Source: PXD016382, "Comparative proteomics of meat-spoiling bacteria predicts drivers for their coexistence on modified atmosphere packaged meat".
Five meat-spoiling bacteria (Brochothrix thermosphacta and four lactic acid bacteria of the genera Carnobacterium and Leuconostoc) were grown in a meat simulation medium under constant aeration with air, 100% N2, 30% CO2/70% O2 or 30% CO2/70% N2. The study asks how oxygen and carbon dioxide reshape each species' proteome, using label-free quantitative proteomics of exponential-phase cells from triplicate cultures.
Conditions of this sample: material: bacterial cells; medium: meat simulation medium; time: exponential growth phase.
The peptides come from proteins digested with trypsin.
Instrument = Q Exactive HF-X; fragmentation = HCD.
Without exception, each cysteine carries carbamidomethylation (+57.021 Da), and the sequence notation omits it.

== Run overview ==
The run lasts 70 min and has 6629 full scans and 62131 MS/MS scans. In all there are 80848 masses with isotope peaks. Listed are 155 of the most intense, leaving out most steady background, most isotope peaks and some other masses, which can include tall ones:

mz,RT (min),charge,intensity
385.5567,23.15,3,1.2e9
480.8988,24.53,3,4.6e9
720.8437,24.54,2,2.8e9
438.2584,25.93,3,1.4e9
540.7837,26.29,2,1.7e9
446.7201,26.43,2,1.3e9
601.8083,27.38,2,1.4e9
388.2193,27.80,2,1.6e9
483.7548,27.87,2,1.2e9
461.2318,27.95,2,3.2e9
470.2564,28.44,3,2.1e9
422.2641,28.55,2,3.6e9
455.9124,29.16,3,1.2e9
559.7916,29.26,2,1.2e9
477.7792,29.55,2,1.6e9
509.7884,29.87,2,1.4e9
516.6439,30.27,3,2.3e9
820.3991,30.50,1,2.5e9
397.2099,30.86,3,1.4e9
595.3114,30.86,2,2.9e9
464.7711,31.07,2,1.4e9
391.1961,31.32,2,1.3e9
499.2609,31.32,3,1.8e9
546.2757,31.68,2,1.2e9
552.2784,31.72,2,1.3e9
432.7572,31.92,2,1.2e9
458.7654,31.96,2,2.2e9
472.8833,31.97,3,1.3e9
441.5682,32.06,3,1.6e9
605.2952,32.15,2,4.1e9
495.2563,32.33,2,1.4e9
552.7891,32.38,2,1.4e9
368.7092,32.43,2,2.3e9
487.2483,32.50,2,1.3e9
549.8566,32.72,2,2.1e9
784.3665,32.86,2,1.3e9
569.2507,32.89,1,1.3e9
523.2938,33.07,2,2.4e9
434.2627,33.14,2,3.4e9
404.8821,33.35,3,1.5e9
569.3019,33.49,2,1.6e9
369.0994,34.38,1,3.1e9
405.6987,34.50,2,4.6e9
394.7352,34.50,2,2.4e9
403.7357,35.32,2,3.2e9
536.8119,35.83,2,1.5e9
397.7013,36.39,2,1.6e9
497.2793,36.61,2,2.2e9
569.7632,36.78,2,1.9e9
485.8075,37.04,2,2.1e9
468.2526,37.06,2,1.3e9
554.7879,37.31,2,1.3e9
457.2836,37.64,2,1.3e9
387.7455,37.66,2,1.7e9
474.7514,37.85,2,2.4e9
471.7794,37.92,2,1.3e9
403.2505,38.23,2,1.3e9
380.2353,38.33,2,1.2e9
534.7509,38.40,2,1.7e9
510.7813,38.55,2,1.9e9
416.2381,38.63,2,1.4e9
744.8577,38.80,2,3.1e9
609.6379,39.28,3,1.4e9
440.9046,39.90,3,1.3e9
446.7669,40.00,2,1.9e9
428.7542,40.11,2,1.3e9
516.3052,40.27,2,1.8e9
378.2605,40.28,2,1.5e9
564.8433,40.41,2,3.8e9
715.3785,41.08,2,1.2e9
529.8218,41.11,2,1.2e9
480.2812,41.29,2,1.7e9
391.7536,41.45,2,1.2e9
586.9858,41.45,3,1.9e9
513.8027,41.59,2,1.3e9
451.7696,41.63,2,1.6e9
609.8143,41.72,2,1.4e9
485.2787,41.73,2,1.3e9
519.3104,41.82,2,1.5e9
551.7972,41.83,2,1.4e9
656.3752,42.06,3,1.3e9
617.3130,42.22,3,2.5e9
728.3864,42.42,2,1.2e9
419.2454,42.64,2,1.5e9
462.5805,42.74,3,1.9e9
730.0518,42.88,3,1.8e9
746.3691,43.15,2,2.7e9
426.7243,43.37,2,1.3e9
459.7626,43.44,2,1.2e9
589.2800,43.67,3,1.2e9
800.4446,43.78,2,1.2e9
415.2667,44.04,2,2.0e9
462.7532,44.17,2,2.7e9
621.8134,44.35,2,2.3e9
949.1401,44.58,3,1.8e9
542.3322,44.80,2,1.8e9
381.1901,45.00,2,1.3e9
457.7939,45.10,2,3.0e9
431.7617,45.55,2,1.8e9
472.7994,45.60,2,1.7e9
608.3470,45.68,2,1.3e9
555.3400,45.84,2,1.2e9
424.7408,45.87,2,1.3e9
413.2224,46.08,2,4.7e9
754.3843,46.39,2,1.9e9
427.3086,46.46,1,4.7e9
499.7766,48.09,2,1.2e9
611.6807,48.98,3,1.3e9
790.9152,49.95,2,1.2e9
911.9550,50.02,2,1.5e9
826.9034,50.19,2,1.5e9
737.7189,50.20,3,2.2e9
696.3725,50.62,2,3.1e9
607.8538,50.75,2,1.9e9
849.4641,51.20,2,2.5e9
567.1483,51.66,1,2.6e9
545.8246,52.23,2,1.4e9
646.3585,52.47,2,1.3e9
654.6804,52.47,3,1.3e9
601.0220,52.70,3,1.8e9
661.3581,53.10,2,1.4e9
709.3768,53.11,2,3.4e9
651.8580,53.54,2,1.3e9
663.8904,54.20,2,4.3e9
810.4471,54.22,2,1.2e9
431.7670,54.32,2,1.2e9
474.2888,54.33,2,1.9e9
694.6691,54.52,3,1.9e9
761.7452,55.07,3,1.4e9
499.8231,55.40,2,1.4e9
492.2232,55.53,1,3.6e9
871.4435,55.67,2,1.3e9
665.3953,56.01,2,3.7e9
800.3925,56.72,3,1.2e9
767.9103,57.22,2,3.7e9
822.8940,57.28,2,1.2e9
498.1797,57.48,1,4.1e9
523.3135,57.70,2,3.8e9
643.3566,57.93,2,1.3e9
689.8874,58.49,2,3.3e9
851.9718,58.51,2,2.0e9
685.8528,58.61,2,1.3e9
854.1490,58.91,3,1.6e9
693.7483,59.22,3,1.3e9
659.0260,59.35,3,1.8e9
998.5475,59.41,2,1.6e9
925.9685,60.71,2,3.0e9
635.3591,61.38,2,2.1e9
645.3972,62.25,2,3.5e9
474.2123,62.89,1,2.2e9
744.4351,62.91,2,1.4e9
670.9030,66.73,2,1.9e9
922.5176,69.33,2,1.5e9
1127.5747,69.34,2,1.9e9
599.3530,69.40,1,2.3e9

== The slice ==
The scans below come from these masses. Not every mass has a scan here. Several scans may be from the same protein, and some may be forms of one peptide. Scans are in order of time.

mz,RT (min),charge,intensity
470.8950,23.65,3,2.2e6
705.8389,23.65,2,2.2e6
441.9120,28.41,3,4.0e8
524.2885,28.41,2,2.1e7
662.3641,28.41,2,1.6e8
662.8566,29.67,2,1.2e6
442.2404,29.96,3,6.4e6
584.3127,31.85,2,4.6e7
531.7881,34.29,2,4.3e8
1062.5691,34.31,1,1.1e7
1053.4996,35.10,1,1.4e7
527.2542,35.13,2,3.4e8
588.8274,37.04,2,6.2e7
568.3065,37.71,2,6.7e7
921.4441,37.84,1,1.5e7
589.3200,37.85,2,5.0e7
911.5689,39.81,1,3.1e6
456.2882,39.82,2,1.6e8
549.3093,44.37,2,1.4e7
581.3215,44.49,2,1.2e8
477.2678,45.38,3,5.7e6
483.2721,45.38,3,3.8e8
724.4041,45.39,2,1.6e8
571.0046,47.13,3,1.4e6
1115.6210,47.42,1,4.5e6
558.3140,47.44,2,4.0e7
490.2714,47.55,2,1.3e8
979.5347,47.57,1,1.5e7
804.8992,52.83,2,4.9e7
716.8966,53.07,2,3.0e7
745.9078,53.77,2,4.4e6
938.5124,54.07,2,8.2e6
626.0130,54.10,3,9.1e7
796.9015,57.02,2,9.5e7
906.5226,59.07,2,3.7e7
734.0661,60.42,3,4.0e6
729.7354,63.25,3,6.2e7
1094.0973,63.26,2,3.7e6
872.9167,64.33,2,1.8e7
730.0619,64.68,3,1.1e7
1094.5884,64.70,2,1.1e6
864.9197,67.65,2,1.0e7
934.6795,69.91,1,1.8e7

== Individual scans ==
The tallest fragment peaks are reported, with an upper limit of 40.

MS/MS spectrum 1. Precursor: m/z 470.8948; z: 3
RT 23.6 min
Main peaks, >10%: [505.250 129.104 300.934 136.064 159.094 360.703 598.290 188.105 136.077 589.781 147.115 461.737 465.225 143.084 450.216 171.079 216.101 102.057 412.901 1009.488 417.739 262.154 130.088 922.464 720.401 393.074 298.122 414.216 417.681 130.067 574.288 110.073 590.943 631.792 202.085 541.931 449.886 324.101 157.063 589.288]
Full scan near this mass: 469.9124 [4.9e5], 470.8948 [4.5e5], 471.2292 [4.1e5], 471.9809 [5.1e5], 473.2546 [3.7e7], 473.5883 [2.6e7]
Hits:
* NTWSSDSKEGTAK [0.90]
From: Peptidoglycan binding domain protein (BN424_mp0035, A0A1Z5AWZ2)
Annotated peaks:
147.115  y1 +K
720.401  y7
360.703  y7^2
922.464  y9 +SD
461.737  y9^2
1009.488  y10 +S
505.250  y10^2
598.290  y11^2 +W
216.101  b2 +NT
129.104  y1-H2O
130.088  y1-NH3
589.288  y11-H2O^2
589.781  y11-NH3^2
188.105  a2
465.225  parent-NH3^3
102.057  imm E
159.094  imm W

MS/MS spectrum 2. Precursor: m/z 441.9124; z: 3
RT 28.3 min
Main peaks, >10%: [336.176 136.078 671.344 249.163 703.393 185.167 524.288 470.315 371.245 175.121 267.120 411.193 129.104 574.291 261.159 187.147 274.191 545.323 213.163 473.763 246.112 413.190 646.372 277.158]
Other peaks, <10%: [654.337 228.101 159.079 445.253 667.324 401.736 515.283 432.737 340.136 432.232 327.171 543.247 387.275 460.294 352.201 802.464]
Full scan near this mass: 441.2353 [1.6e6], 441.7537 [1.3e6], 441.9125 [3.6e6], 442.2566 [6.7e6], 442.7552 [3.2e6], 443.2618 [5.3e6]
Hits:
* YLTGSVGTGANKR [0.99]
From: Peptidoglycan binding domain protein (BN424_mp0035, A0A1Z5AWZ2)
Annotated peaks:
175.121  y1 +R
545.323  y5
646.372  y6 +T
703.393  y7 +G
352.201  y7^2
802.464  y8 +V
401.736  y8^2
445.253  y9^2 +S
473.763  y10^2 +G
524.288  y11^2 +T
277.158  b2 +YL
515.283  y11-H2O^2
249.163  a2
228.101  int TGS-H2O
246.112  int TGS
136.078  imm Y

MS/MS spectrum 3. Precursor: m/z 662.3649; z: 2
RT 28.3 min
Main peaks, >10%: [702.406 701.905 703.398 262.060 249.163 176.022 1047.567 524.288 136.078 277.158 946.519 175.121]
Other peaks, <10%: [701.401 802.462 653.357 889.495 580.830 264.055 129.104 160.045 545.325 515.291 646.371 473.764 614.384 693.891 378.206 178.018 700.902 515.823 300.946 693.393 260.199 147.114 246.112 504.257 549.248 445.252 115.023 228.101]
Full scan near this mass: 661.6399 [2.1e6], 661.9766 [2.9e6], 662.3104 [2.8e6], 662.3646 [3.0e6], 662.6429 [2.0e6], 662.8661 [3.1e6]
Same neutral mass as scan 2, at another charge and at about the same time. Shared peaks include that scan's y1, y5, y6, y7, y8, y9^2, y10^2 and y11^2.
Hits:
* YLTGSVGTGANKR [0.99]
From: Peptidoglycan binding domain protein (BN424_mp0035, A0A1Z5AWZ2)
Annotated peaks:
175.121  y1 +R
545.325  y5
646.371  y6 +T
703.398  y7 +G
802.462  y8 +V
889.495  y9 +S
445.252  y9^2
946.519  y10 +G
473.764  y10^2
1047.567  y11 +T
524.288  y11^2
580.830  y12^2 +L
277.158  b2 +YL
378.206  b3 +T
504.257  b5-H2O
249.163  a2
653.357  parent-H2O^2
228.101  int TGS-H2O
246.112  int TGS
136.078  imm Y

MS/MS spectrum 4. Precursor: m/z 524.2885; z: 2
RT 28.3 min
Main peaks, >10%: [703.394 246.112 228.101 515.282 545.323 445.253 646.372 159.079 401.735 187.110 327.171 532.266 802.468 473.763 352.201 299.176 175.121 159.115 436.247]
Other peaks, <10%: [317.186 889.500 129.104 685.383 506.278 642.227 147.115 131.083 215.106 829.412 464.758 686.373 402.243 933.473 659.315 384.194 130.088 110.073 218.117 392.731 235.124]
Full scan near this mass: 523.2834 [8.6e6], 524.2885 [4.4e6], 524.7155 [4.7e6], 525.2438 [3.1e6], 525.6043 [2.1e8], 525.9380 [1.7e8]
Relative to scan 3, the neutral mass is about 276.15 Da lighter. The two peak together, so the shorter may have broken off the longer in the ion source. Recurring here: that scan's y1, y5, y6, y7, y8, y9, y9^2 and y10^2.
Hits:
* TGSVGTGANKR [0.99]
From: Peptidoglycan binding domain protein (BN424_mp0035, A0A1Z5AWZ2)
Annotated peaks:
175.121  y1 +R
545.323  y5
646.372  y6 +T
703.394  y7 +G
352.201  y7^2
802.468  y8 +V
401.735  y8^2
889.500  y9 +S
445.253  y9^2
473.763  y10^2 +G
159.079  b2 +TG
246.112  b3 +S
685.383  y7-H2O
686.373  y7-NH3
392.731  y8-H2O^2
436.247  y9-H2O^2
464.758  y10-H2O^2
228.101  b3-H2O
327.171  b4-H2O
384.194  b5-H2O
131.083  a2
218.117  a3
515.282  parent-H2O^2
159.115  int SV-CO
187.110  int SV

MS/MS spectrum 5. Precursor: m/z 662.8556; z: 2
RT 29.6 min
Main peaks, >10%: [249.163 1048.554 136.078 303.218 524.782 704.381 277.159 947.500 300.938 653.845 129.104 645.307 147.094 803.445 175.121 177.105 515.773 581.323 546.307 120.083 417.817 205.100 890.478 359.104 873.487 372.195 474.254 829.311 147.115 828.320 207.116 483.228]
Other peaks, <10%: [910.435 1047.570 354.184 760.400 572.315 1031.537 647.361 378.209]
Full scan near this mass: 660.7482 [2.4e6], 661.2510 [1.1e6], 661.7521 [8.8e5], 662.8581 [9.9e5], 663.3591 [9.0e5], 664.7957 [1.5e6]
Against scan 2, this peptide measures about 0.98 Da heavier. Recurring here: that scan's b2 and y1. Moved by the same mass, divided by the ion's charge: scan 2's y5 to 546.307, y6 to 647.361, y7 to 704.381, y8 to 803.445, y10^2 to 474.254.
Hits:
* YLTGSVGTGAN(+0.98)KR [0.99]
From: Peptidoglycan binding domain protein (BN424_mp0035, A0A1Z5AWZ2)
Annotated peaks:
175.121  y1 +R
303.218  y2 +K
546.307  y5 +GAN(+0.98)
647.361  y6 +T
704.381  y7 +G
803.445  y8 +V
890.478  y9 +S
947.500  y10 +G
474.254  y10^2
1048.554  y11 +T
524.782  y11^2
581.323  y12^2 +L
277.159  b2 +YL
378.209  b3 +T
1031.537  y11-NH3
515.773  y11-H2O^2
572.315  y12-H2O^2
249.163  a2
653.845  parent-H2O^2
372.195  int GAN(+0.98)K
136.078  imm Y

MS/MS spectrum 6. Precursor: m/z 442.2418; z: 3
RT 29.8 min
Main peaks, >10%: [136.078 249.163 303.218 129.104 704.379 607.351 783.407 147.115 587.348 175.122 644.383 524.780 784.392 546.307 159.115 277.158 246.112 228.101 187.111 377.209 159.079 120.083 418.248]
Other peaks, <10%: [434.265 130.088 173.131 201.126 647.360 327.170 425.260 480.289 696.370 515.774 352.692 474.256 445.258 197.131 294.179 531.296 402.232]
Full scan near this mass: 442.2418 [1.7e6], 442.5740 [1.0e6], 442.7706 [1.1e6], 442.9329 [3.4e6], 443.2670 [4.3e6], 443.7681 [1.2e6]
Same neutral mass as scan 5, at another charge and at about the same time. The peaks in common include that scan's b2, y1, y2, y5, y6, y7, y10^2 and y11^2.
Hits:
* YLTGSVGTGAN(+0.98)KR [0.99]
From: Peptidoglycan binding domain protein (BN424_mp0035, A0A1Z5AWZ2)
Annotated peaks:
175.122  y1 +R
303.218  y2 +K
418.248  y3 +N(+0.98)
546.307  y5 +GA
647.360  y6 +T
704.379  y7 +G
352.692  y7^2
402.232  y8^2 +V
474.256  y10^2 +GS
524.780  y11^2 +T
277.158  b2 +YL
515.774  y11-H2O^2
249.163  a2
159.079  int TG
159.115  int SV-CO
187.111  int SV
228.101  int TGS-H2O
246.112  int TGS
136.078  imm Y

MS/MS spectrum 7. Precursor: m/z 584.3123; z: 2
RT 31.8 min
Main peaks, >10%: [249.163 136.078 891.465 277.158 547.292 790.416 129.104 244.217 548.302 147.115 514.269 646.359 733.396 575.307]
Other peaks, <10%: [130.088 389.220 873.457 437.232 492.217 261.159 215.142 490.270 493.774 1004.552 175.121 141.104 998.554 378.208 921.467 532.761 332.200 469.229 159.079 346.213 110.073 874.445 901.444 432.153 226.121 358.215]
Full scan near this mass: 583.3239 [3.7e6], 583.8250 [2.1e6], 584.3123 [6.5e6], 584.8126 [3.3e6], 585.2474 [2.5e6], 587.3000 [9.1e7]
Against scan 3, the neutral mass is about 156.11 Da lighter. Shared peaks include that scan's b2 and b3. Moved by the same mass: that scan's y5 to 389.220 (y4 here), y6 to 490.270 (y5 here), y7 to 547.292 (y6 here), y8 to 646.359 (y7 here), y9 to 733.396 (y8 here).
Hits:
* YLTGSVGTGANK [0.99]
From: Peptidoglycan binding domain protein (BN424_mp0035, A0A1Z5AWZ2)
Annotated peaks:
147.115  y1 +K
261.159  y2 +N
332.200  y3 +A
389.220  y4 +G
490.270  y5 +T
547.292  y6 +G
646.359  y7 +V
733.396  y8 +S
790.416  y9 +G
891.465  y10 +T
1004.552  y11 +L
277.158  b2 +YL
378.208  b3 +T
129.104  y1-H2O
130.088  y1-NH3
873.457  y10-H2O
874.445  y10-NH3
437.232  y10-H2O^2
493.774  y11-H2O^2
249.163  a2
575.307  parent-H2O^2
159.079  int TG
215.142  int LT
136.078  imm Y

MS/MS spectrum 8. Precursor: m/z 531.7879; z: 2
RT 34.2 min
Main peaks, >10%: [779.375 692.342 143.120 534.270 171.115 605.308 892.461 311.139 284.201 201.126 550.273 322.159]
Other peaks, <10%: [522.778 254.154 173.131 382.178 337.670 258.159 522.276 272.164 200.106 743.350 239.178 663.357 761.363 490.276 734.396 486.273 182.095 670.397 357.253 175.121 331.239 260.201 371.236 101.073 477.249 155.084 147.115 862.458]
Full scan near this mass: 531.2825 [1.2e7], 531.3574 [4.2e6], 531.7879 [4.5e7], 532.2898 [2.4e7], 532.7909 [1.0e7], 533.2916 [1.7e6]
Hits:
* GLLSSAGNTSR [0.99]
From: Peptidoglycan binding domain protein (BN424_mp0035, A0A1Z5AWZ2)
Annotated peaks:
175.121  y1 +R
477.249  y4 +NTS
534.270  y5 +G
605.308  y6 +A
692.342  y7 +S
779.375  y8 +S
892.461  y9 +L
171.115  b2 +GL
284.201  b3 +L
371.236  b4 +S
337.670  y7-H2O^2
761.363  y8-H2O
143.120  a2
522.778  parent-H2O^2
173.131  int LS-CO
201.126  int LS

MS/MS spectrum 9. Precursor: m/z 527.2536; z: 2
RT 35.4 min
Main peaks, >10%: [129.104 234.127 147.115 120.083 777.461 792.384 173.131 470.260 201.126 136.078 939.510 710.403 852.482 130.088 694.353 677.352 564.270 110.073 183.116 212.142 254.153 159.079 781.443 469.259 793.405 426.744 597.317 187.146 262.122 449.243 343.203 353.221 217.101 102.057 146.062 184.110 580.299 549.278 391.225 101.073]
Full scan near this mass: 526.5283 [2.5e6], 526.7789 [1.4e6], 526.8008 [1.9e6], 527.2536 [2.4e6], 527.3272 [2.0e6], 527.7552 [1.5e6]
Hits:
* NFDIDSSQK [0.99]
From: Peptidoglycan binding domain protein (BN424_mp0035, A0A1Z5AWZ2)
Annotated peaks:
147.115  y1 +K
449.243  y4 +SSQ
564.270  y5 +D
677.352  y6 +I
792.384  y7 +D
262.122  b2 +NF
129.104  y1-H2O
130.088  y1-NH3
234.127  a2
101.073  imm Q
120.083  imm F

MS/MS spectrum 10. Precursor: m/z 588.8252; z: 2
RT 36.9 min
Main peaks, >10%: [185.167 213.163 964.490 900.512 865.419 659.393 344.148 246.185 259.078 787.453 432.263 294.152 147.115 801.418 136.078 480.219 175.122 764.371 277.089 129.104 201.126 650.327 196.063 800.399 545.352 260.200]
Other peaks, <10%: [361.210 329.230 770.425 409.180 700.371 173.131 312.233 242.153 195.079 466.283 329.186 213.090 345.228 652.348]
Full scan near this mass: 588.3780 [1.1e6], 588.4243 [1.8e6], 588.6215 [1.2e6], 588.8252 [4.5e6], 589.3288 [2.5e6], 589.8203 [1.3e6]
Hits:
* IVVTNGIADM(+15.99)K [0.99]
From: Peptidoglycan binding domain protein (BN424_mp0035, A0A1Z5AWZ2)
Annotated peaks:
147.115  y1 +K
294.152  y2 +M(+15.99)
409.180  y3 +D
480.219  y4 +A
650.327  y6 +GI
764.371  y7 +N
865.419  y8 +T
964.490  y9 +V
213.163  b2 +IV
312.233  b3 +V
129.104  y1-H2O
700.371  y7-CH4SO
801.418  y8-CH4SO
185.167  a2
173.131  int VT-CO
201.126  int VT
242.153  int GIA
Likely interfering peptide: EM(+15.99)IQNISAVR (2+), giving y1 175.122, b2 277.089, y3 345.228, y4 432.263, y6 659.393, y7 787.453

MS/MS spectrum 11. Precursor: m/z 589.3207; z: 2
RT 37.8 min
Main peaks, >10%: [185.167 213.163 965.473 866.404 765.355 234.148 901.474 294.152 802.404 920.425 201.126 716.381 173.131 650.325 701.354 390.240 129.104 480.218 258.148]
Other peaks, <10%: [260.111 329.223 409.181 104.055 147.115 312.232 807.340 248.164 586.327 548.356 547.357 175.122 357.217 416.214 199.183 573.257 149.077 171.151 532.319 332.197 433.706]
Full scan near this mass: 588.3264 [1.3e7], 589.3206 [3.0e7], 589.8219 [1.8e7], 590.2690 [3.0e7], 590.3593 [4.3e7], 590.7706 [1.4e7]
Relative to scan 10, the neutral mass is about 0.99 Da heavier. Shared peaks include that scan's b2, b3, y1, y2, y3, y4 and y6. Moved by the same mass: scan 10's y7 to 765.355, y8 to 866.404, y9 to 965.473.
Hits:
* IVVTN(+0.98)GIADM(+15.99)K [0.99]
From: Peptidoglycan binding domain protein (BN424_mp0035, A0A1Z5AWZ2)
Annotated peaks:
147.115  y1 +K
294.152  y2 +M(+15.99)
409.181  y3 +D
480.218  y4 +A
650.325  y6 +GI
765.355  y7 +N(+0.98)
866.404  y8 +T
433.706  y8^2
965.473  y9 +V
213.163  b2 +IV
312.232  b3 +V
129.104  y1-H2O
586.327  y6-CH4SO
701.354  y7-CH4SO
802.404  y8-CH4SO
901.474  y9-CH4SO
185.167  a2
173.131  int VT-CO
201.126  int VT
104.055  imm M

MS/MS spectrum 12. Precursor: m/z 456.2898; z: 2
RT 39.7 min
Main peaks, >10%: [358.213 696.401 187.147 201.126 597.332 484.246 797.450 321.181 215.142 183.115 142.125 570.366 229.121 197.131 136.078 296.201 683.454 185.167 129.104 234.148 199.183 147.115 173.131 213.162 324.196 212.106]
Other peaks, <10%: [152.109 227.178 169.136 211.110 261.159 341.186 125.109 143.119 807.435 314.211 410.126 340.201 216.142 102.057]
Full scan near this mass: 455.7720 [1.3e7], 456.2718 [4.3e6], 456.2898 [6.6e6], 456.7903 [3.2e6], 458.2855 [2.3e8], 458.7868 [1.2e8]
Hits:
* EVIIVPNK [0.95]
From: Peptidoglycan binding domain protein (BN424_mp0035, A0A1Z5AWZ2)
Annotated peaks:
147.115  y1 +K
261.159  y2 +N
358.213  y3 +P
570.366  y5 +IV
683.454  y6 +I
229.121  b2 +EV
129.104  y1-H2O
340.201  y3-H2O
341.186  y3-NH3
211.110  b2-H2O
324.196  b3-H2O
102.057  a1
201.126  a2
314.211  a3

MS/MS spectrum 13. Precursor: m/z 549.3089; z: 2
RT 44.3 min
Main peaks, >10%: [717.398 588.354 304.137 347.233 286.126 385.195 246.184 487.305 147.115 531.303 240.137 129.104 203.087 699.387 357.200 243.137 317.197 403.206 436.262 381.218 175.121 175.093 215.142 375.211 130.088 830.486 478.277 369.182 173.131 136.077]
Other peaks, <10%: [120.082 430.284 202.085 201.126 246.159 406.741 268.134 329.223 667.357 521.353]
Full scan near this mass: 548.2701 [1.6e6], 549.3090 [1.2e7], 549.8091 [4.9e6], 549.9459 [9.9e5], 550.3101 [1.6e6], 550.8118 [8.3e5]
Hits:
* N(-17.03)GIIETGLAAR [0.70]
* anything else [0.30]
From: Peptidoglycan binding domain protein (BN424_mp0035, A0A1Z5AWZ2), if the peptide is right
Annotated peaks:
175.121  y1 +R
246.159  y2 +A
317.197  y3 +A
430.284  y4 +L
487.305  y5 +G
588.354  y6 +T
717.398  y7 +E
830.486  y8 +I
268.134  b3 +N(-17.03)GI
381.218  b4 +I
699.387  y7-H2O
406.741  y8-H2O^2
240.137  a3

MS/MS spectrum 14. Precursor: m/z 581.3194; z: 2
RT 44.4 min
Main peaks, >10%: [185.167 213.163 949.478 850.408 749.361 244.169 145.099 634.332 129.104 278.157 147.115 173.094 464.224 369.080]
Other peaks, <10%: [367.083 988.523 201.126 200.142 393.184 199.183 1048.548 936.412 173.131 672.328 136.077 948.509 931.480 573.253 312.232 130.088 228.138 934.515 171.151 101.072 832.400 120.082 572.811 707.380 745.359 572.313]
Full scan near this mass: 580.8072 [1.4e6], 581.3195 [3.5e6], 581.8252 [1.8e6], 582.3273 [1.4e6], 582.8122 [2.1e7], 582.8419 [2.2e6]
Against scan 11, this peptide measures about 16.00 Da lighter. Recurring here: scan 11's b2, b3 and y1. Shifted by that mass: scan 11's y2 to 278.157, y3 to 393.184, y4 to 464.224, y6 to 634.332, y7 to 749.361.
Hits:
* IVVTN(+0.98)GIADMK [0.99]
From: Peptidoglycan binding domain protein (BN424_mp0035, A0A1Z5AWZ2)
Annotated peaks:
147.115  y1 +K
278.157  y2 +M
393.184  y3 +D
464.224  y4 +A
634.332  y6 +GI
749.361  y7 +N(+0.98)
850.408  y8 +T
949.478  y9 +V
1048.548  y10 +V
213.163  b2 +IV
312.232  b3 +V
129.104  y1-H2O
130.088  y1-NH3
832.400  y8-H2O
185.167  a2
572.313  parent-H2O^2
572.811  parent-NH3^2
173.131  int VT-CO
201.126  int VT

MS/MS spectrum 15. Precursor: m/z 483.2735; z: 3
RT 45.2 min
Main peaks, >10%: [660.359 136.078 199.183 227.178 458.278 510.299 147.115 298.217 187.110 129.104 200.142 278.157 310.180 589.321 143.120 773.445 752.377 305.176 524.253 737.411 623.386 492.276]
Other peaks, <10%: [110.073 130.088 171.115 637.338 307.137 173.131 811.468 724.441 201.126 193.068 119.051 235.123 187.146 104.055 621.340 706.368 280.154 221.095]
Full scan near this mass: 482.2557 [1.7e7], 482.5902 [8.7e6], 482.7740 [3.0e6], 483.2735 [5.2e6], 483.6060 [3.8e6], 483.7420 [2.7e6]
Hits:
* AVHDTLSTISLYK [0.99]
From: Peptidoglycan binding domain protein (BN424_mp0035, A0A1Z5AWZ2)
Annotated peaks:
147.115  y1 +K
310.180  y2 +Y
510.299  y4 +SL
623.386  y5 +I
724.441  y6 +T
811.468  y7 +S
171.115  b2 +AV
524.253  b5 +HDT
637.338  b6 +L
129.104  y1-H2O
130.088  y1-NH3
706.368  b7-H2O
143.120  a2
110.073  imm H
136.078  imm Y

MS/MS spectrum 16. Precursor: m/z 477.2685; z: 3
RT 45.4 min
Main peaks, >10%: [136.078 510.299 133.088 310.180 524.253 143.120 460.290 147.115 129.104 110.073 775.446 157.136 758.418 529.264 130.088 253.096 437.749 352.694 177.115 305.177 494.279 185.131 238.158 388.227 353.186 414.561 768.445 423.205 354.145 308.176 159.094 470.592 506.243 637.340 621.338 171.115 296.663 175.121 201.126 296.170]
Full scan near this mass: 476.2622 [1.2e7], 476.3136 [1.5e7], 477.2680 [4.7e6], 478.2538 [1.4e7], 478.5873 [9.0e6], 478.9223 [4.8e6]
Against scan 15, the neutral mass is about 18.02 Da lighter. Recurring here: that scan's b2, b5, b6, y1, y2 and y4.
Hits:
* AVHDTLST(-18.01)ISLYK [0.50]
* AVHDTLS(-18.01)TISLYK [0.35]
From: Peptidoglycan binding domain protein (BN424_mp0035, A0A1Z5AWZ2)
Annotated peaks, taking the likeliest candidate:
147.115  y1 +K
310.180  y2 +Y
510.299  y4 +SL
171.115  b2 +AV
308.176  b3 +H
423.205  b4 +D
524.253  b5 +T
637.340  b6 +L
129.104  y1-H2O
130.088  y1-NH3
775.446  y7-H2O
388.227  y7-H2O^2
621.338  y11-H2O^2
506.243  b5-H2O
143.120  a2
201.126  int LS
253.096  int HD
354.145  int HDT
110.073  imm H
136.078  imm Y

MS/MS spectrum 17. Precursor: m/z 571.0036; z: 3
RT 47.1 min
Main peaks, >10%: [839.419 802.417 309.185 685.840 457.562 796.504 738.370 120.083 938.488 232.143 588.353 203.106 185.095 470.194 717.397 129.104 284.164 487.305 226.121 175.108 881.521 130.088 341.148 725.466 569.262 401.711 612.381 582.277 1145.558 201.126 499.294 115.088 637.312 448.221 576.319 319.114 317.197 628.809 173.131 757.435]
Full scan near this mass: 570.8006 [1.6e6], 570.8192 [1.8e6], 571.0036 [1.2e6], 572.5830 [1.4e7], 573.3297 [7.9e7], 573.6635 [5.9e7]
Hits:
* LGPTVKN(+0.98)GIIETGLAAR [0.75]
* anything else [0.25]
From: Peptidoglycan binding domain protein (BN424_mp0035, A0A1Z5AWZ2), if the peptide is right
Annotated peaks:
317.197  y3 +AAR
487.305  y5 +GL
588.353  y6 +T
717.397  y7 +E
881.521  b9

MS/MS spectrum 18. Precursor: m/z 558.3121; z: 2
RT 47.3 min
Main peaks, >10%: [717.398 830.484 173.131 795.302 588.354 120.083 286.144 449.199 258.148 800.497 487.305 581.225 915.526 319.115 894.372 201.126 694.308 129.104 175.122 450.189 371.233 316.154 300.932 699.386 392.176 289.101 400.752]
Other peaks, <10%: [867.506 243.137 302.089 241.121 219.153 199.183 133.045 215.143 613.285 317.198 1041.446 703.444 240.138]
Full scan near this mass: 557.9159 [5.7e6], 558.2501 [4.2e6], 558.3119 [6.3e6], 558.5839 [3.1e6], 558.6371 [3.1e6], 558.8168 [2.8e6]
Hits:
* N(+0.98)GIIETGLAAR [0.95]
From: Peptidoglycan binding domain protein (BN424_mp0035, A0A1Z5AWZ2)
Annotated peaks:
175.122  y1 +R
317.198  y3 +AA
487.305  y5 +GL
588.354  y6 +T
717.398  y7 +E
830.484  y8 +I
286.144  b3 +N(+0.98)GI
699.386  y7-H2O
258.148  a3

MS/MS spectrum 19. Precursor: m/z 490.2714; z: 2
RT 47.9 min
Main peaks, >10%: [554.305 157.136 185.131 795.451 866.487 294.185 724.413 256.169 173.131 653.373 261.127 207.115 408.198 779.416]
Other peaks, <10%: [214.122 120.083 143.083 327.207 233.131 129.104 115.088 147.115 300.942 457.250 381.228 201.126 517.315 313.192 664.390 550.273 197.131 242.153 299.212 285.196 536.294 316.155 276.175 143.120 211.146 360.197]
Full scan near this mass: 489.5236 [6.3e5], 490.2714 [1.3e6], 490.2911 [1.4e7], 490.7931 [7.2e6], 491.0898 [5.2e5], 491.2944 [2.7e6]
Hits:
* SIDFSVVGR [0.90]
From: Peptidoglycan binding domain protein (BN424_mp0035, A0A1Z5AWZ2)
Annotated peaks:
517.315  y5
664.390  y6 +F
779.416  y7 +D
201.126  b2 +SI
316.155  b3 +D
173.131  a2
120.083  imm F
Likely interfering peptide: LAAAVPYFK (2+), giving y1 147.115, b2 185.131, b3 256.169, y2 294.185, b4 327.207, y3 457.250, y4 554.305, y5 653.373, y6 724.413, y7 795.451, y8 866.487

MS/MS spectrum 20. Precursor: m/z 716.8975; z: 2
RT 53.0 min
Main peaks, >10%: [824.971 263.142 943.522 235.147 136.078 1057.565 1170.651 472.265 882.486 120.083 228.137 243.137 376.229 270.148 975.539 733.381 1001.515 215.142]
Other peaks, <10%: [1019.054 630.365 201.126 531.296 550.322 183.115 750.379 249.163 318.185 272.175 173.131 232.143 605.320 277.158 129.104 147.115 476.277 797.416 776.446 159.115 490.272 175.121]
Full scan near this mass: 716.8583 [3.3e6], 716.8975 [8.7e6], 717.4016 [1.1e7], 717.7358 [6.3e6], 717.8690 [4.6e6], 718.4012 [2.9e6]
Hits:
* VYLNPIQETLDK [0.99]
From: Peptidoglycan binding domain protein (BN424_mp0035, A0A1Z5AWZ2)
Annotated peaks:
147.115  y1 +K
476.277  y4 +TLD
605.320  y5 +E
733.381  y6 +Q
943.522  y8 +PI
472.265  y8^2
1057.565  y9 +N
1170.651  y10 +L
263.142  b2 +VY
376.229  b3 +L
490.272  b4 +N
129.104  y1-H2O
235.147  a2
215.142  int TL
228.137  int LN
249.163  int YL-CO
277.158  int YL
136.078  imm Y

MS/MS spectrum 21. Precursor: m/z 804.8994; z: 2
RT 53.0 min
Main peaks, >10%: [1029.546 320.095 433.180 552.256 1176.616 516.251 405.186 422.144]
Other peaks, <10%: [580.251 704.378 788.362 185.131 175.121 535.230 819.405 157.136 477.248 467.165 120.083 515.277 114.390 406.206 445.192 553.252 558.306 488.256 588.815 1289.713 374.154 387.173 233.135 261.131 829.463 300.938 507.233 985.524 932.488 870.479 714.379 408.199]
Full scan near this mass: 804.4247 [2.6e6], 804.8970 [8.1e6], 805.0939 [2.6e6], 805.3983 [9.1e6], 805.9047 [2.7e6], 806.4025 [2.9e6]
Hits:
* GDM(+15.99)LFPIDQVASSGR [0.99]
From: Peptidoglycan binding domain protein (BN424_mp0035, A0A1Z5AWZ2)
Annotated peaks:
175.121  y1 +R
406.206  y4 +SSG
477.248  y5 +A
704.378  y7 +QV
819.405  y8 +D
932.488  y9 +I
1029.546  y10 +P
515.277  y10^2
1176.616  y11 +F
588.815  y11^2
1289.713  y12 +L
320.095  b3 +GDM(+15.99)
433.180  b4 +L
580.251  b5 +F
558.306  y6-H2O
516.251  b5-CH4SO
405.186  a4
552.256  a5
233.135  int M(+15.99)L-CO
261.131  int M(+15.99)L
408.199  int M(+15.99)LF
120.083  imm F

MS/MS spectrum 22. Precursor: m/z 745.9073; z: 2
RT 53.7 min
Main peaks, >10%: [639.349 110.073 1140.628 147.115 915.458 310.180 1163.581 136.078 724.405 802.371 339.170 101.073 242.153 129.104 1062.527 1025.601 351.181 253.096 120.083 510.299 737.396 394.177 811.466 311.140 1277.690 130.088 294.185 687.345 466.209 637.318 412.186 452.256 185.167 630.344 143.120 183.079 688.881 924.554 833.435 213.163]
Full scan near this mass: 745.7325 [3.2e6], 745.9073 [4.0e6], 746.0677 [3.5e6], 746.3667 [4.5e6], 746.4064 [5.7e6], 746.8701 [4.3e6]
Relative to scan 15, the neutral mass is about 43.00 Da heavier. Shared peaks include that scan's y1, y2, y4 and y7.
Hits:
* (+43.01)-AVHDTLSTISLYK [0.85]
* anything else [0.15]
From: Peptidoglycan binding domain protein (BN424_mp0035, A0A1Z5AWZ2)
Annotated peaks:
147.115  y1 +K
310.180  y2 +Y
510.299  y4 +SL
811.466  y7 +STI
924.554  y8 +L
1025.601  y9 +T
1140.628  y10 +D
1277.690  y11 +H
639.349  y11^2
688.881  y12^2 +V
351.181  b3 +(+43.01)-AVH
466.209  b4 +D
129.104  y1-H2O
130.088  y1-NH3
630.344  y11-H2O^2
737.396  parent-NH3^2
253.096  int HD
110.073  imm H
136.078  imm Y

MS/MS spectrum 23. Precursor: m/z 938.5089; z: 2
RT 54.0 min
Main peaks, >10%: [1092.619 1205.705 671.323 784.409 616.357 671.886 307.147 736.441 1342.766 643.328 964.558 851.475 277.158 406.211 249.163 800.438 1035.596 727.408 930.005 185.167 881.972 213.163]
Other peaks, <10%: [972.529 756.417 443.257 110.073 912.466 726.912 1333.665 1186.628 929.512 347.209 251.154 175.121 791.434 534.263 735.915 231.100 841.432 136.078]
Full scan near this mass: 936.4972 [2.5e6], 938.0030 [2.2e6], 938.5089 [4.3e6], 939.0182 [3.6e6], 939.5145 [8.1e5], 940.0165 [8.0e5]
Hits:
* IYEQHLGAIDLYLTAR [0.90]
From: Peptidoglycan binding domain protein (BN424_mp0035, A0A1Z5AWZ2)
Annotated peaks:
175.121  y1 +R
347.209  y3 +TA
736.441  y6 +LYL
851.475  y7 +D
964.558  y8 +I
1035.596  y9 +A
1092.619  y10 +G
1205.705  y11 +L
1342.766  y12 +H
671.886  y12^2
735.915  y13^2 +Q
800.438  y14^2 +E
881.972  y15^2 +Y
277.158  b2 +IY
534.263  b4 +EQ
671.323  b5 +H
784.409  b6 +L
841.432  b7 +G
912.466  b8 +A
726.912  y13-H2O^2
727.408  y13-NH3^2
791.434  y14-H2O^2
249.163  a2
643.328  a5
756.417  a6
929.512  parent-H2O^2
930.005  parent-NH3^2
251.154  int HL
110.073  imm H
136.078  imm Y
Likely interfering peptide: VITEVM(+15.99)DVENLPLVCK (2+), giving b2 213.163, y2 307.147, b4 443.257, y5 616.357, y8 972.529, y10 1186.628, y11 1333.665

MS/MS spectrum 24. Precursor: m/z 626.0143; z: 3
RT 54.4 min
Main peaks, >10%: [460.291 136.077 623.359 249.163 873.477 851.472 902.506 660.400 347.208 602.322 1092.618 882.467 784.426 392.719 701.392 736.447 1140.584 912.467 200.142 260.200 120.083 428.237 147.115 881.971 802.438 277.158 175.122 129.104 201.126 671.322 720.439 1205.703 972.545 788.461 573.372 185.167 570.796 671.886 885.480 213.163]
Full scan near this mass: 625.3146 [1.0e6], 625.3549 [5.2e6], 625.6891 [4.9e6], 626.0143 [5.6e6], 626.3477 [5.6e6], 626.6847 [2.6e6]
The same neutral mass as scan 23, in a different charge state and at about the same time. The peaks in common include scan 23's y1, y3, y6, y7, y10, y11, y12^2 and y15^2.
Hits:
* IYEQHLGAIDLYLTAR [0.99]
From: Peptidoglycan binding domain protein (BN424_mp0035, A0A1Z5AWZ2)
Annotated peaks:
175.122  y1 +R
347.208  y3 +TA
460.291  y4 +L
623.359  y5 +Y
736.447  y6 +L
851.472  y7 +D
1092.618  y10 +GAI
1205.703  y11 +L
671.886  y12^2 +H
881.971  y15^2 +YEQ
277.158  b2 +IY
671.322  b5 +EQH
912.467  b8 +LGA
1140.584  b10 +ID
570.796  b10^2
249.163  a2
136.077  imm Y
882.467  y15^2+i
Likely interfering peptide: KGSESLVTAVNQSIAEIK (3+), giving y1 147.115, y2 260.200, y5 573.372, b6 602.322, y6 660.400, b7 701.392, y7 788.461, b8 802.438, b9 873.477, y8 902.506, b10 972.545

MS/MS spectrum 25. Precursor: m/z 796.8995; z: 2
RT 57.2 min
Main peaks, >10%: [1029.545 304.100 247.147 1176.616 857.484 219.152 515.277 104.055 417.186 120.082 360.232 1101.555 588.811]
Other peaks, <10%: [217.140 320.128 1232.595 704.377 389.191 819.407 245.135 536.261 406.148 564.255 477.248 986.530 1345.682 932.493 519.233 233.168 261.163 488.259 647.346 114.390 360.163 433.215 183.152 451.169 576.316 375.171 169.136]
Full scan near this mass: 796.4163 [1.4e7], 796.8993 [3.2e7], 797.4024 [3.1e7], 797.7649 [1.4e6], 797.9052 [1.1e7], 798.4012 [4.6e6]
Compared with scan 21, this peptide measures about 16.00 Da lighter. Shared peaks include that scan's y5, y7, y8, y9, y10, y10^2, y11 and y11^2. Shifted by that mass: that scan's b3 to 304.100, b4 to 417.186, b5 to 564.255.
Hits:
* GDMLFPIDQVASSGR [0.99]
From: Peptidoglycan binding domain protein (BN424_mp0035, A0A1Z5AWZ2)
Annotated peaks:
477.248  y5
576.316  y6 +V
704.377  y7 +Q
819.407  y8 +D
932.493  y9 +I
1029.545  y10 +P
515.277  y10^2
1176.616  y11 +F
588.811  y11^2
304.100  b3 +GDM
417.186  b4 +L
564.255  b5 +F
389.191  a4
536.261  a5
217.140  int ML-CO
233.168  int LF-CO
245.135  int ML
261.163  int LF
360.163  int DML
104.055  imm M
120.082  imm F

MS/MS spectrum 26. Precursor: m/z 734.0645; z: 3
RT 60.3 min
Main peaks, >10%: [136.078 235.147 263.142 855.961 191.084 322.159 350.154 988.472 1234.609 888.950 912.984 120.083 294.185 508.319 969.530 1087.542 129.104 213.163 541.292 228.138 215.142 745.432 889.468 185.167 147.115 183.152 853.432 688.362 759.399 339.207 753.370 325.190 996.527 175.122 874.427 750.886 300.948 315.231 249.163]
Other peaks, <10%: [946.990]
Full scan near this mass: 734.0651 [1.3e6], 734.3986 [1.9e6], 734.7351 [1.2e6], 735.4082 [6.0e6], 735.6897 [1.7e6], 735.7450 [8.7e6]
Compared with scan 20, the neutral mass is about 767.39 Da heavier. Shared peaks include that scan's b2 and y1. Shifted by that mass, divided by the ion's charge: scan 20's y8^2 to 855.961 (y14^2 here).
Hits:
* VYLNPIQETLDKYN(+0.98)TIFK [0.75]
* VYLNPIQ(+0.98)ETLDKYNTIFK [0.10]
* anything else [0.15]
From: Peptidoglycan binding domain protein (BN424_mp0035, A0A1Z5AWZ2)
Annotated peaks, taking the likeliest candidate:
147.115  y1 +K
294.185  y2 +F
508.319  y4 +TI
750.886  y12^2
855.961  y14^2 +PI
912.984  y15^2 +N
969.530  y16^2 +L
263.142  b2 +VY
129.104  y1-H2O
888.950  b15-NH3^2
235.147  a2
215.142  int TL
228.138  int LN
325.190  int LNP
339.207  int PIQ
120.083  imm F
136.078  imm Y

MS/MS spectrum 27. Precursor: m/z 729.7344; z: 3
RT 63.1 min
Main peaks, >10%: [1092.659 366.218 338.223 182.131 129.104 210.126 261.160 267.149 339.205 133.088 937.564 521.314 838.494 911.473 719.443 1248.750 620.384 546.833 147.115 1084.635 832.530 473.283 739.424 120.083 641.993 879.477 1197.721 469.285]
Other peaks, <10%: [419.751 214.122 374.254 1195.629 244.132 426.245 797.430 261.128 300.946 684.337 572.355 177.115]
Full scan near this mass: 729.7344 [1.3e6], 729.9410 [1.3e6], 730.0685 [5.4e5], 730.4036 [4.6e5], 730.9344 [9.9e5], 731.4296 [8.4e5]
Hits:
* VNTISHNILNGLNLQDFFK [0.90]
From: Peptidoglycan binding domain protein (BN424_mp0035, A0A1Z5AWZ2)
Annotated peaks:
147.115  y1 +K
684.337  y5
797.430  y6 +L
911.473  y7 +N
1195.629  y10 +NGL
214.122  b2 +VN
879.477  b8
129.104  y1-H2O
120.083  imm F

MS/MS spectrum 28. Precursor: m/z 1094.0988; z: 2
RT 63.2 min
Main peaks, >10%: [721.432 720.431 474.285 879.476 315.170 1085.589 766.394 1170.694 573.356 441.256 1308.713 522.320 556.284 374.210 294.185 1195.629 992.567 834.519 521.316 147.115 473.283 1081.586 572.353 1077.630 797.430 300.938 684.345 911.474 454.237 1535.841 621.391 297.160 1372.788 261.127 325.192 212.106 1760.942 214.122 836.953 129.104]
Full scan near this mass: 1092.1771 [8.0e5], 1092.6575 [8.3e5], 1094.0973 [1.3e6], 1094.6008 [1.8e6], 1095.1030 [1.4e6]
The same neutral mass as scan 27, in a different charge state and at about the same time. Recurring here: that scan's b2, b8, y1, y5, y6, y7 and y10.
Hits:
* VNTISHNILNGLNLQDFFK [0.99]
From: Peptidoglycan binding domain protein (BN424_mp0035, A0A1Z5AWZ2)
Annotated peaks:
147.115  y1 +K
294.185  y2 +F
441.256  y3 +F
556.284  y4 +D
684.345  y5 +Q
797.430  y6 +L
911.474  y7 +N
1081.586  y9 +GL
1195.629  y10 +N
1308.713  y11 +L
1535.841  y13 +NI
836.953  y14^2 +H
214.122  b2 +VN
315.170  b3 +T
766.394  b7
879.476  b8 +I
992.567  b9 +L
129.104  y1-H2O
297.160  b3-H2O
1085.589  parent-NH3^2

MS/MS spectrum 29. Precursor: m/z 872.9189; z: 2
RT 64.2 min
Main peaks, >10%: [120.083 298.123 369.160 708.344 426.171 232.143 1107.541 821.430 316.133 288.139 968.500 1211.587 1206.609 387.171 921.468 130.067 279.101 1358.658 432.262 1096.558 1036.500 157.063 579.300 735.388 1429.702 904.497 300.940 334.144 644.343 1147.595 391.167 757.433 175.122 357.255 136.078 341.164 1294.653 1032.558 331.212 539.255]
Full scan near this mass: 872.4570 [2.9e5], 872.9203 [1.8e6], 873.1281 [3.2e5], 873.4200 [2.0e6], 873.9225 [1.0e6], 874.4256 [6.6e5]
Hits:
* EWAFDQFIEM(+15.99)TVGR [0.99]
From: Peptidoglycan binding domain protein (BN424_mp0035, A0A1Z5AWZ2)
Annotated peaks:
175.122  y1 +R
232.143  y2 +G
331.212  y3 +V
432.262  y4 +T
579.300  y5 +M(+15.99)
708.344  y6 +E
821.430  y7 +I
968.500  y8 +F
1096.558  y9 +Q
1211.587  y10 +D
1358.658  y11 +F
1429.702  y12 +A
316.133  b2 +EW
387.171  b3 +A
644.343  y6-CH4SO
757.433  y7-CH4SO
904.497  y8-CH4SO
1032.558  y9-CH4SO
1147.595  y10-CH4SO
1294.653  y11-CH4SO
298.123  b2-H2O
369.160  b3-H2O
288.139  a2
334.144  int AFD
391.167  int FDQ
120.083  imm F
Likely interfering peptide: YDFIVADWGFDQLR (2+), giving b2 279.101, b3 426.171, b4 539.255, y6 735.388, y7 921.468, y8 1036.500, y9 1107.541, y10 1206.609

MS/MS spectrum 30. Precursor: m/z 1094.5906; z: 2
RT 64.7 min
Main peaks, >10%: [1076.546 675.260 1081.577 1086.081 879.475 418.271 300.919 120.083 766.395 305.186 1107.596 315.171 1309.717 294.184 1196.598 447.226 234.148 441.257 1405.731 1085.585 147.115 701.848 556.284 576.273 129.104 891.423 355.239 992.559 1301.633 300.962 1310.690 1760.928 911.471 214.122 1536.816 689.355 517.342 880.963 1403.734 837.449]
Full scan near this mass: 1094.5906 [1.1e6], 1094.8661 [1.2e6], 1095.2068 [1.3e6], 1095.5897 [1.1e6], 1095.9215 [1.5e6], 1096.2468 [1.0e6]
Against scan 28, this peptide measures about 0.98 Da heavier. Shared peaks include that scan's b8, b9, y1, y2, y3, y4, y7 and y9. Moved by the same mass, divided by the ion's charge: scan 28's y10 to 1196.598, y11 to 1309.717, y13 to 1536.816, y14^2 to 837.449.
Hits:
* VNTISHNILN(+0.98)GLNLQDFFK [0.99]
From: Peptidoglycan binding domain protein (BN424_mp0035, A0A1Z5AWZ2)
Annotated peaks:
147.115  y1 +K
294.184  y2 +F
441.257  y3 +F
556.284  y4 +D
911.471  y7 +NLQ
1081.577  y9 +GL
1196.598  y10 +N(+0.98)
1309.717  y11 +L
1536.816  y13 +NI
837.449  y14^2 +H
1760.928  y15 +S
880.963  y15^2
214.122  b2 +VN
315.171  b3 +T
766.395  b7
879.475  b8 +I
992.559  b9 +L
1107.596  b10 +N(+0.98)
129.104  y1-H2O
1405.731  y12-NH3
1085.585  parent-H2O^2
1086.081  parent-NH3^2
120.083  imm F

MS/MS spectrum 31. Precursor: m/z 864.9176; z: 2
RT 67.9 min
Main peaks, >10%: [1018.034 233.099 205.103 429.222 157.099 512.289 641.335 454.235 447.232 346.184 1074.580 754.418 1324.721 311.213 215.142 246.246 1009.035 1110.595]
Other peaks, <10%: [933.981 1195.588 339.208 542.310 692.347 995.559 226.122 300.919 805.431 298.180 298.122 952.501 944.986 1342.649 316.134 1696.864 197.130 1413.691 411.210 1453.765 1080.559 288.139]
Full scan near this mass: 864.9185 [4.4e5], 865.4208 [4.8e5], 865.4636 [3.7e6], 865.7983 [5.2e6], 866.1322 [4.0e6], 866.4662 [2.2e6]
Against scan 29, this peptide measures about 16.00 Da lighter. Recurring here: scan 29's b2. Moved by the same mass: that scan's y6 to 692.347, y7 to 805.431, y8 to 952.501, y9 to 1080.559, y10 to 1195.588.
Hits:
* EWAFDQFIEMTVGR [0.90]
From: Peptidoglycan binding domain protein (BN424_mp0035, A0A1Z5AWZ2)
Annotated peaks:
692.347  y6
805.431  y7 +I
952.501  y8 +F
1080.559  y9 +Q
1195.588  y10 +D
1342.649  y11 +F
1413.691  y12 +A
316.134  b2 +EW
298.122  b2-H2O
288.139  a2

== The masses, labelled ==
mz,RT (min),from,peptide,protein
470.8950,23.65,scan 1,NTWSSDSKEGTAK,Peptidoglycan binding domain protein (A0A1Z5AWZ2)
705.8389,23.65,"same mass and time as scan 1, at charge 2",NTWSSDSKEGTAK,Peptidoglycan binding domain protein (A0A1Z5AWZ2)
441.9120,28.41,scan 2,YLTGSVGTGANKR,Peptidoglycan binding domain protein (A0A1Z5AWZ2)
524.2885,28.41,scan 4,TGSVGTGANKR,Peptidoglycan binding domain protein (A0A1Z5AWZ2)
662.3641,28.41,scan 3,YLTGSVGTGANKR,Peptidoglycan binding domain protein (A0A1Z5AWZ2)
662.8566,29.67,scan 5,YLTGSVGTGAN(+0.98)KR,Peptidoglycan binding domain protein (A0A1Z5AWZ2)
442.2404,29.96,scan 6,YLTGSVGTGAN(+0.98)KR,Peptidoglycan binding domain protein (A0A1Z5AWZ2)
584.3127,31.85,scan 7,YLTGSVGTGANK,Peptidoglycan binding domain protein (A0A1Z5AWZ2)
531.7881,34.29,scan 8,GLLSSAGNTSR,Peptidoglycan binding domain protein (A0A1Z5AWZ2)
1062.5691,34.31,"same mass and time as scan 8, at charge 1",GLLSSAGNTSR,Peptidoglycan binding domain protein (A0A1Z5AWZ2)
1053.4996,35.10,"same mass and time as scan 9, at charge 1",NFDIDSSQK,Peptidoglycan binding domain protein (A0A1Z5AWZ2)
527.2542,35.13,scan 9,NFDIDSSQK,Peptidoglycan binding domain protein (A0A1Z5AWZ2)
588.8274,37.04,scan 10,IVVTNGIADM(+15.99)K,Peptidoglycan binding domain protein (A0A1Z5AWZ2)
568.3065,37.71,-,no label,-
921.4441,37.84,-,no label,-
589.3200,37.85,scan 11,IVVTN(+0.98)GIADM(+15.99)K,Peptidoglycan binding domain protein (A0A1Z5AWZ2)
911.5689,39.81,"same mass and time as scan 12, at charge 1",EVIIVPNK,Peptidoglycan binding domain protein (A0A1Z5AWZ2)
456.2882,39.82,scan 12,EVIIVPNK,Peptidoglycan binding domain protein (A0A1Z5AWZ2)
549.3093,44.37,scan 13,N(-17.03)GIIETGLAAR (uncertain),"Peptidoglycan binding domain protein (A0A1Z5AWZ2), if the peptide is right"
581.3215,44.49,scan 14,IVVTN(+0.98)GIADMK,Peptidoglycan binding domain protein (A0A1Z5AWZ2)
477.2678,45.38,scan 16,AVHDTLST(-18.01)ISLYK (site uncertain),Peptidoglycan binding domain protein (A0A1Z5AWZ2)
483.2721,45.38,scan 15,AVHDTLSTISLYK,Peptidoglycan binding domain protein (A0A1Z5AWZ2)
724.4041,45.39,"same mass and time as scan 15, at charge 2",AVHDTLSTISLYK,Peptidoglycan binding domain protein (A0A1Z5AWZ2)
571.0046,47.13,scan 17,LGPTVKN(+0.98)GIIETGLAAR (uncertain),"Peptidoglycan binding domain protein (A0A1Z5AWZ2), if the peptide is right"
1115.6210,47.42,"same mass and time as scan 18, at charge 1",N(+0.98)GIIETGLAAR,Peptidoglycan binding domain protein (A0A1Z5AWZ2)
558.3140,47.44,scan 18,N(+0.98)GIIETGLAAR,Peptidoglycan binding domain protein (A0A1Z5AWZ2)
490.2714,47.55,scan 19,SIDFSVVGR,Peptidoglycan binding domain protein (A0A1Z5AWZ2)
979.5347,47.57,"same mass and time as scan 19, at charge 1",SIDFSVVGR,Peptidoglycan binding domain protein (A0A1Z5AWZ2)
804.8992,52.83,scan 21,GDM(+15.99)LFPIDQVASSGR,Peptidoglycan binding domain protein (A0A1Z5AWZ2)
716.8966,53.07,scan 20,VYLNPIQETLDK,Peptidoglycan binding domain protein (A0A1Z5AWZ2)
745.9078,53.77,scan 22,(+43.01)-AVHDTLSTISLYK,Peptidoglycan binding domain protein (A0A1Z5AWZ2)
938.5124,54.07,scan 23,IYEQHLGAIDLYLTAR,Peptidoglycan binding domain protein (A0A1Z5AWZ2)
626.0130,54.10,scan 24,IYEQHLGAIDLYLTAR,Peptidoglycan binding domain protein (A0A1Z5AWZ2)
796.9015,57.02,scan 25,GDMLFPIDQVASSGR,Peptidoglycan binding domain protein (A0A1Z5AWZ2)
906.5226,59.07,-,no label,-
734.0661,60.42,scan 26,VYLNPIQETLDKYN(+0.98)TIFK (site uncertain),Peptidoglycan binding domain protein (A0A1Z5AWZ2)
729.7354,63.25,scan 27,VNTISHNILNGLNLQDFFK,Peptidoglycan binding domain protein (A0A1Z5AWZ2)
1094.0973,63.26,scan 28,VNTISHNILNGLNLQDFFK,Peptidoglycan binding domain protein (A0A1Z5AWZ2)
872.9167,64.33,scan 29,EWAFDQFIEM(+15.99)TVGR,Peptidoglycan binding domain protein (A0A1Z5AWZ2)
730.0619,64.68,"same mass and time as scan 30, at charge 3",VNTISHNILN(+0.98)GLNLQDFFK,Peptidoglycan binding domain protein (A0A1Z5AWZ2)
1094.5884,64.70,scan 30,VNTISHNILN(+0.98)GLNLQDFFK,Peptidoglycan binding domain protein (A0A1Z5AWZ2)
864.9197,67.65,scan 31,EWAFDQFIEMTVGR,Peptidoglycan binding domain protein (A0A1Z5AWZ2)
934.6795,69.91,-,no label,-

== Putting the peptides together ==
- Scans 1, 2, 3, 4, 5, 6, 7, 8, 9, 10, 11, 12, 14, 15, 16, 18, 19, 20, 21, 22, 23, 24, 25, 26, 27, 28, 29, 30 and 31: 17 peptides of Peptidoglycan binding domain protein (BN424_mp0035, A0A1Z5AWZ2). These scans cover residues 17-27, 48-69, 152-164, 206-234, 240-333 and 353-363 of its 471 residues. Scans 13 and 17 may belong here too.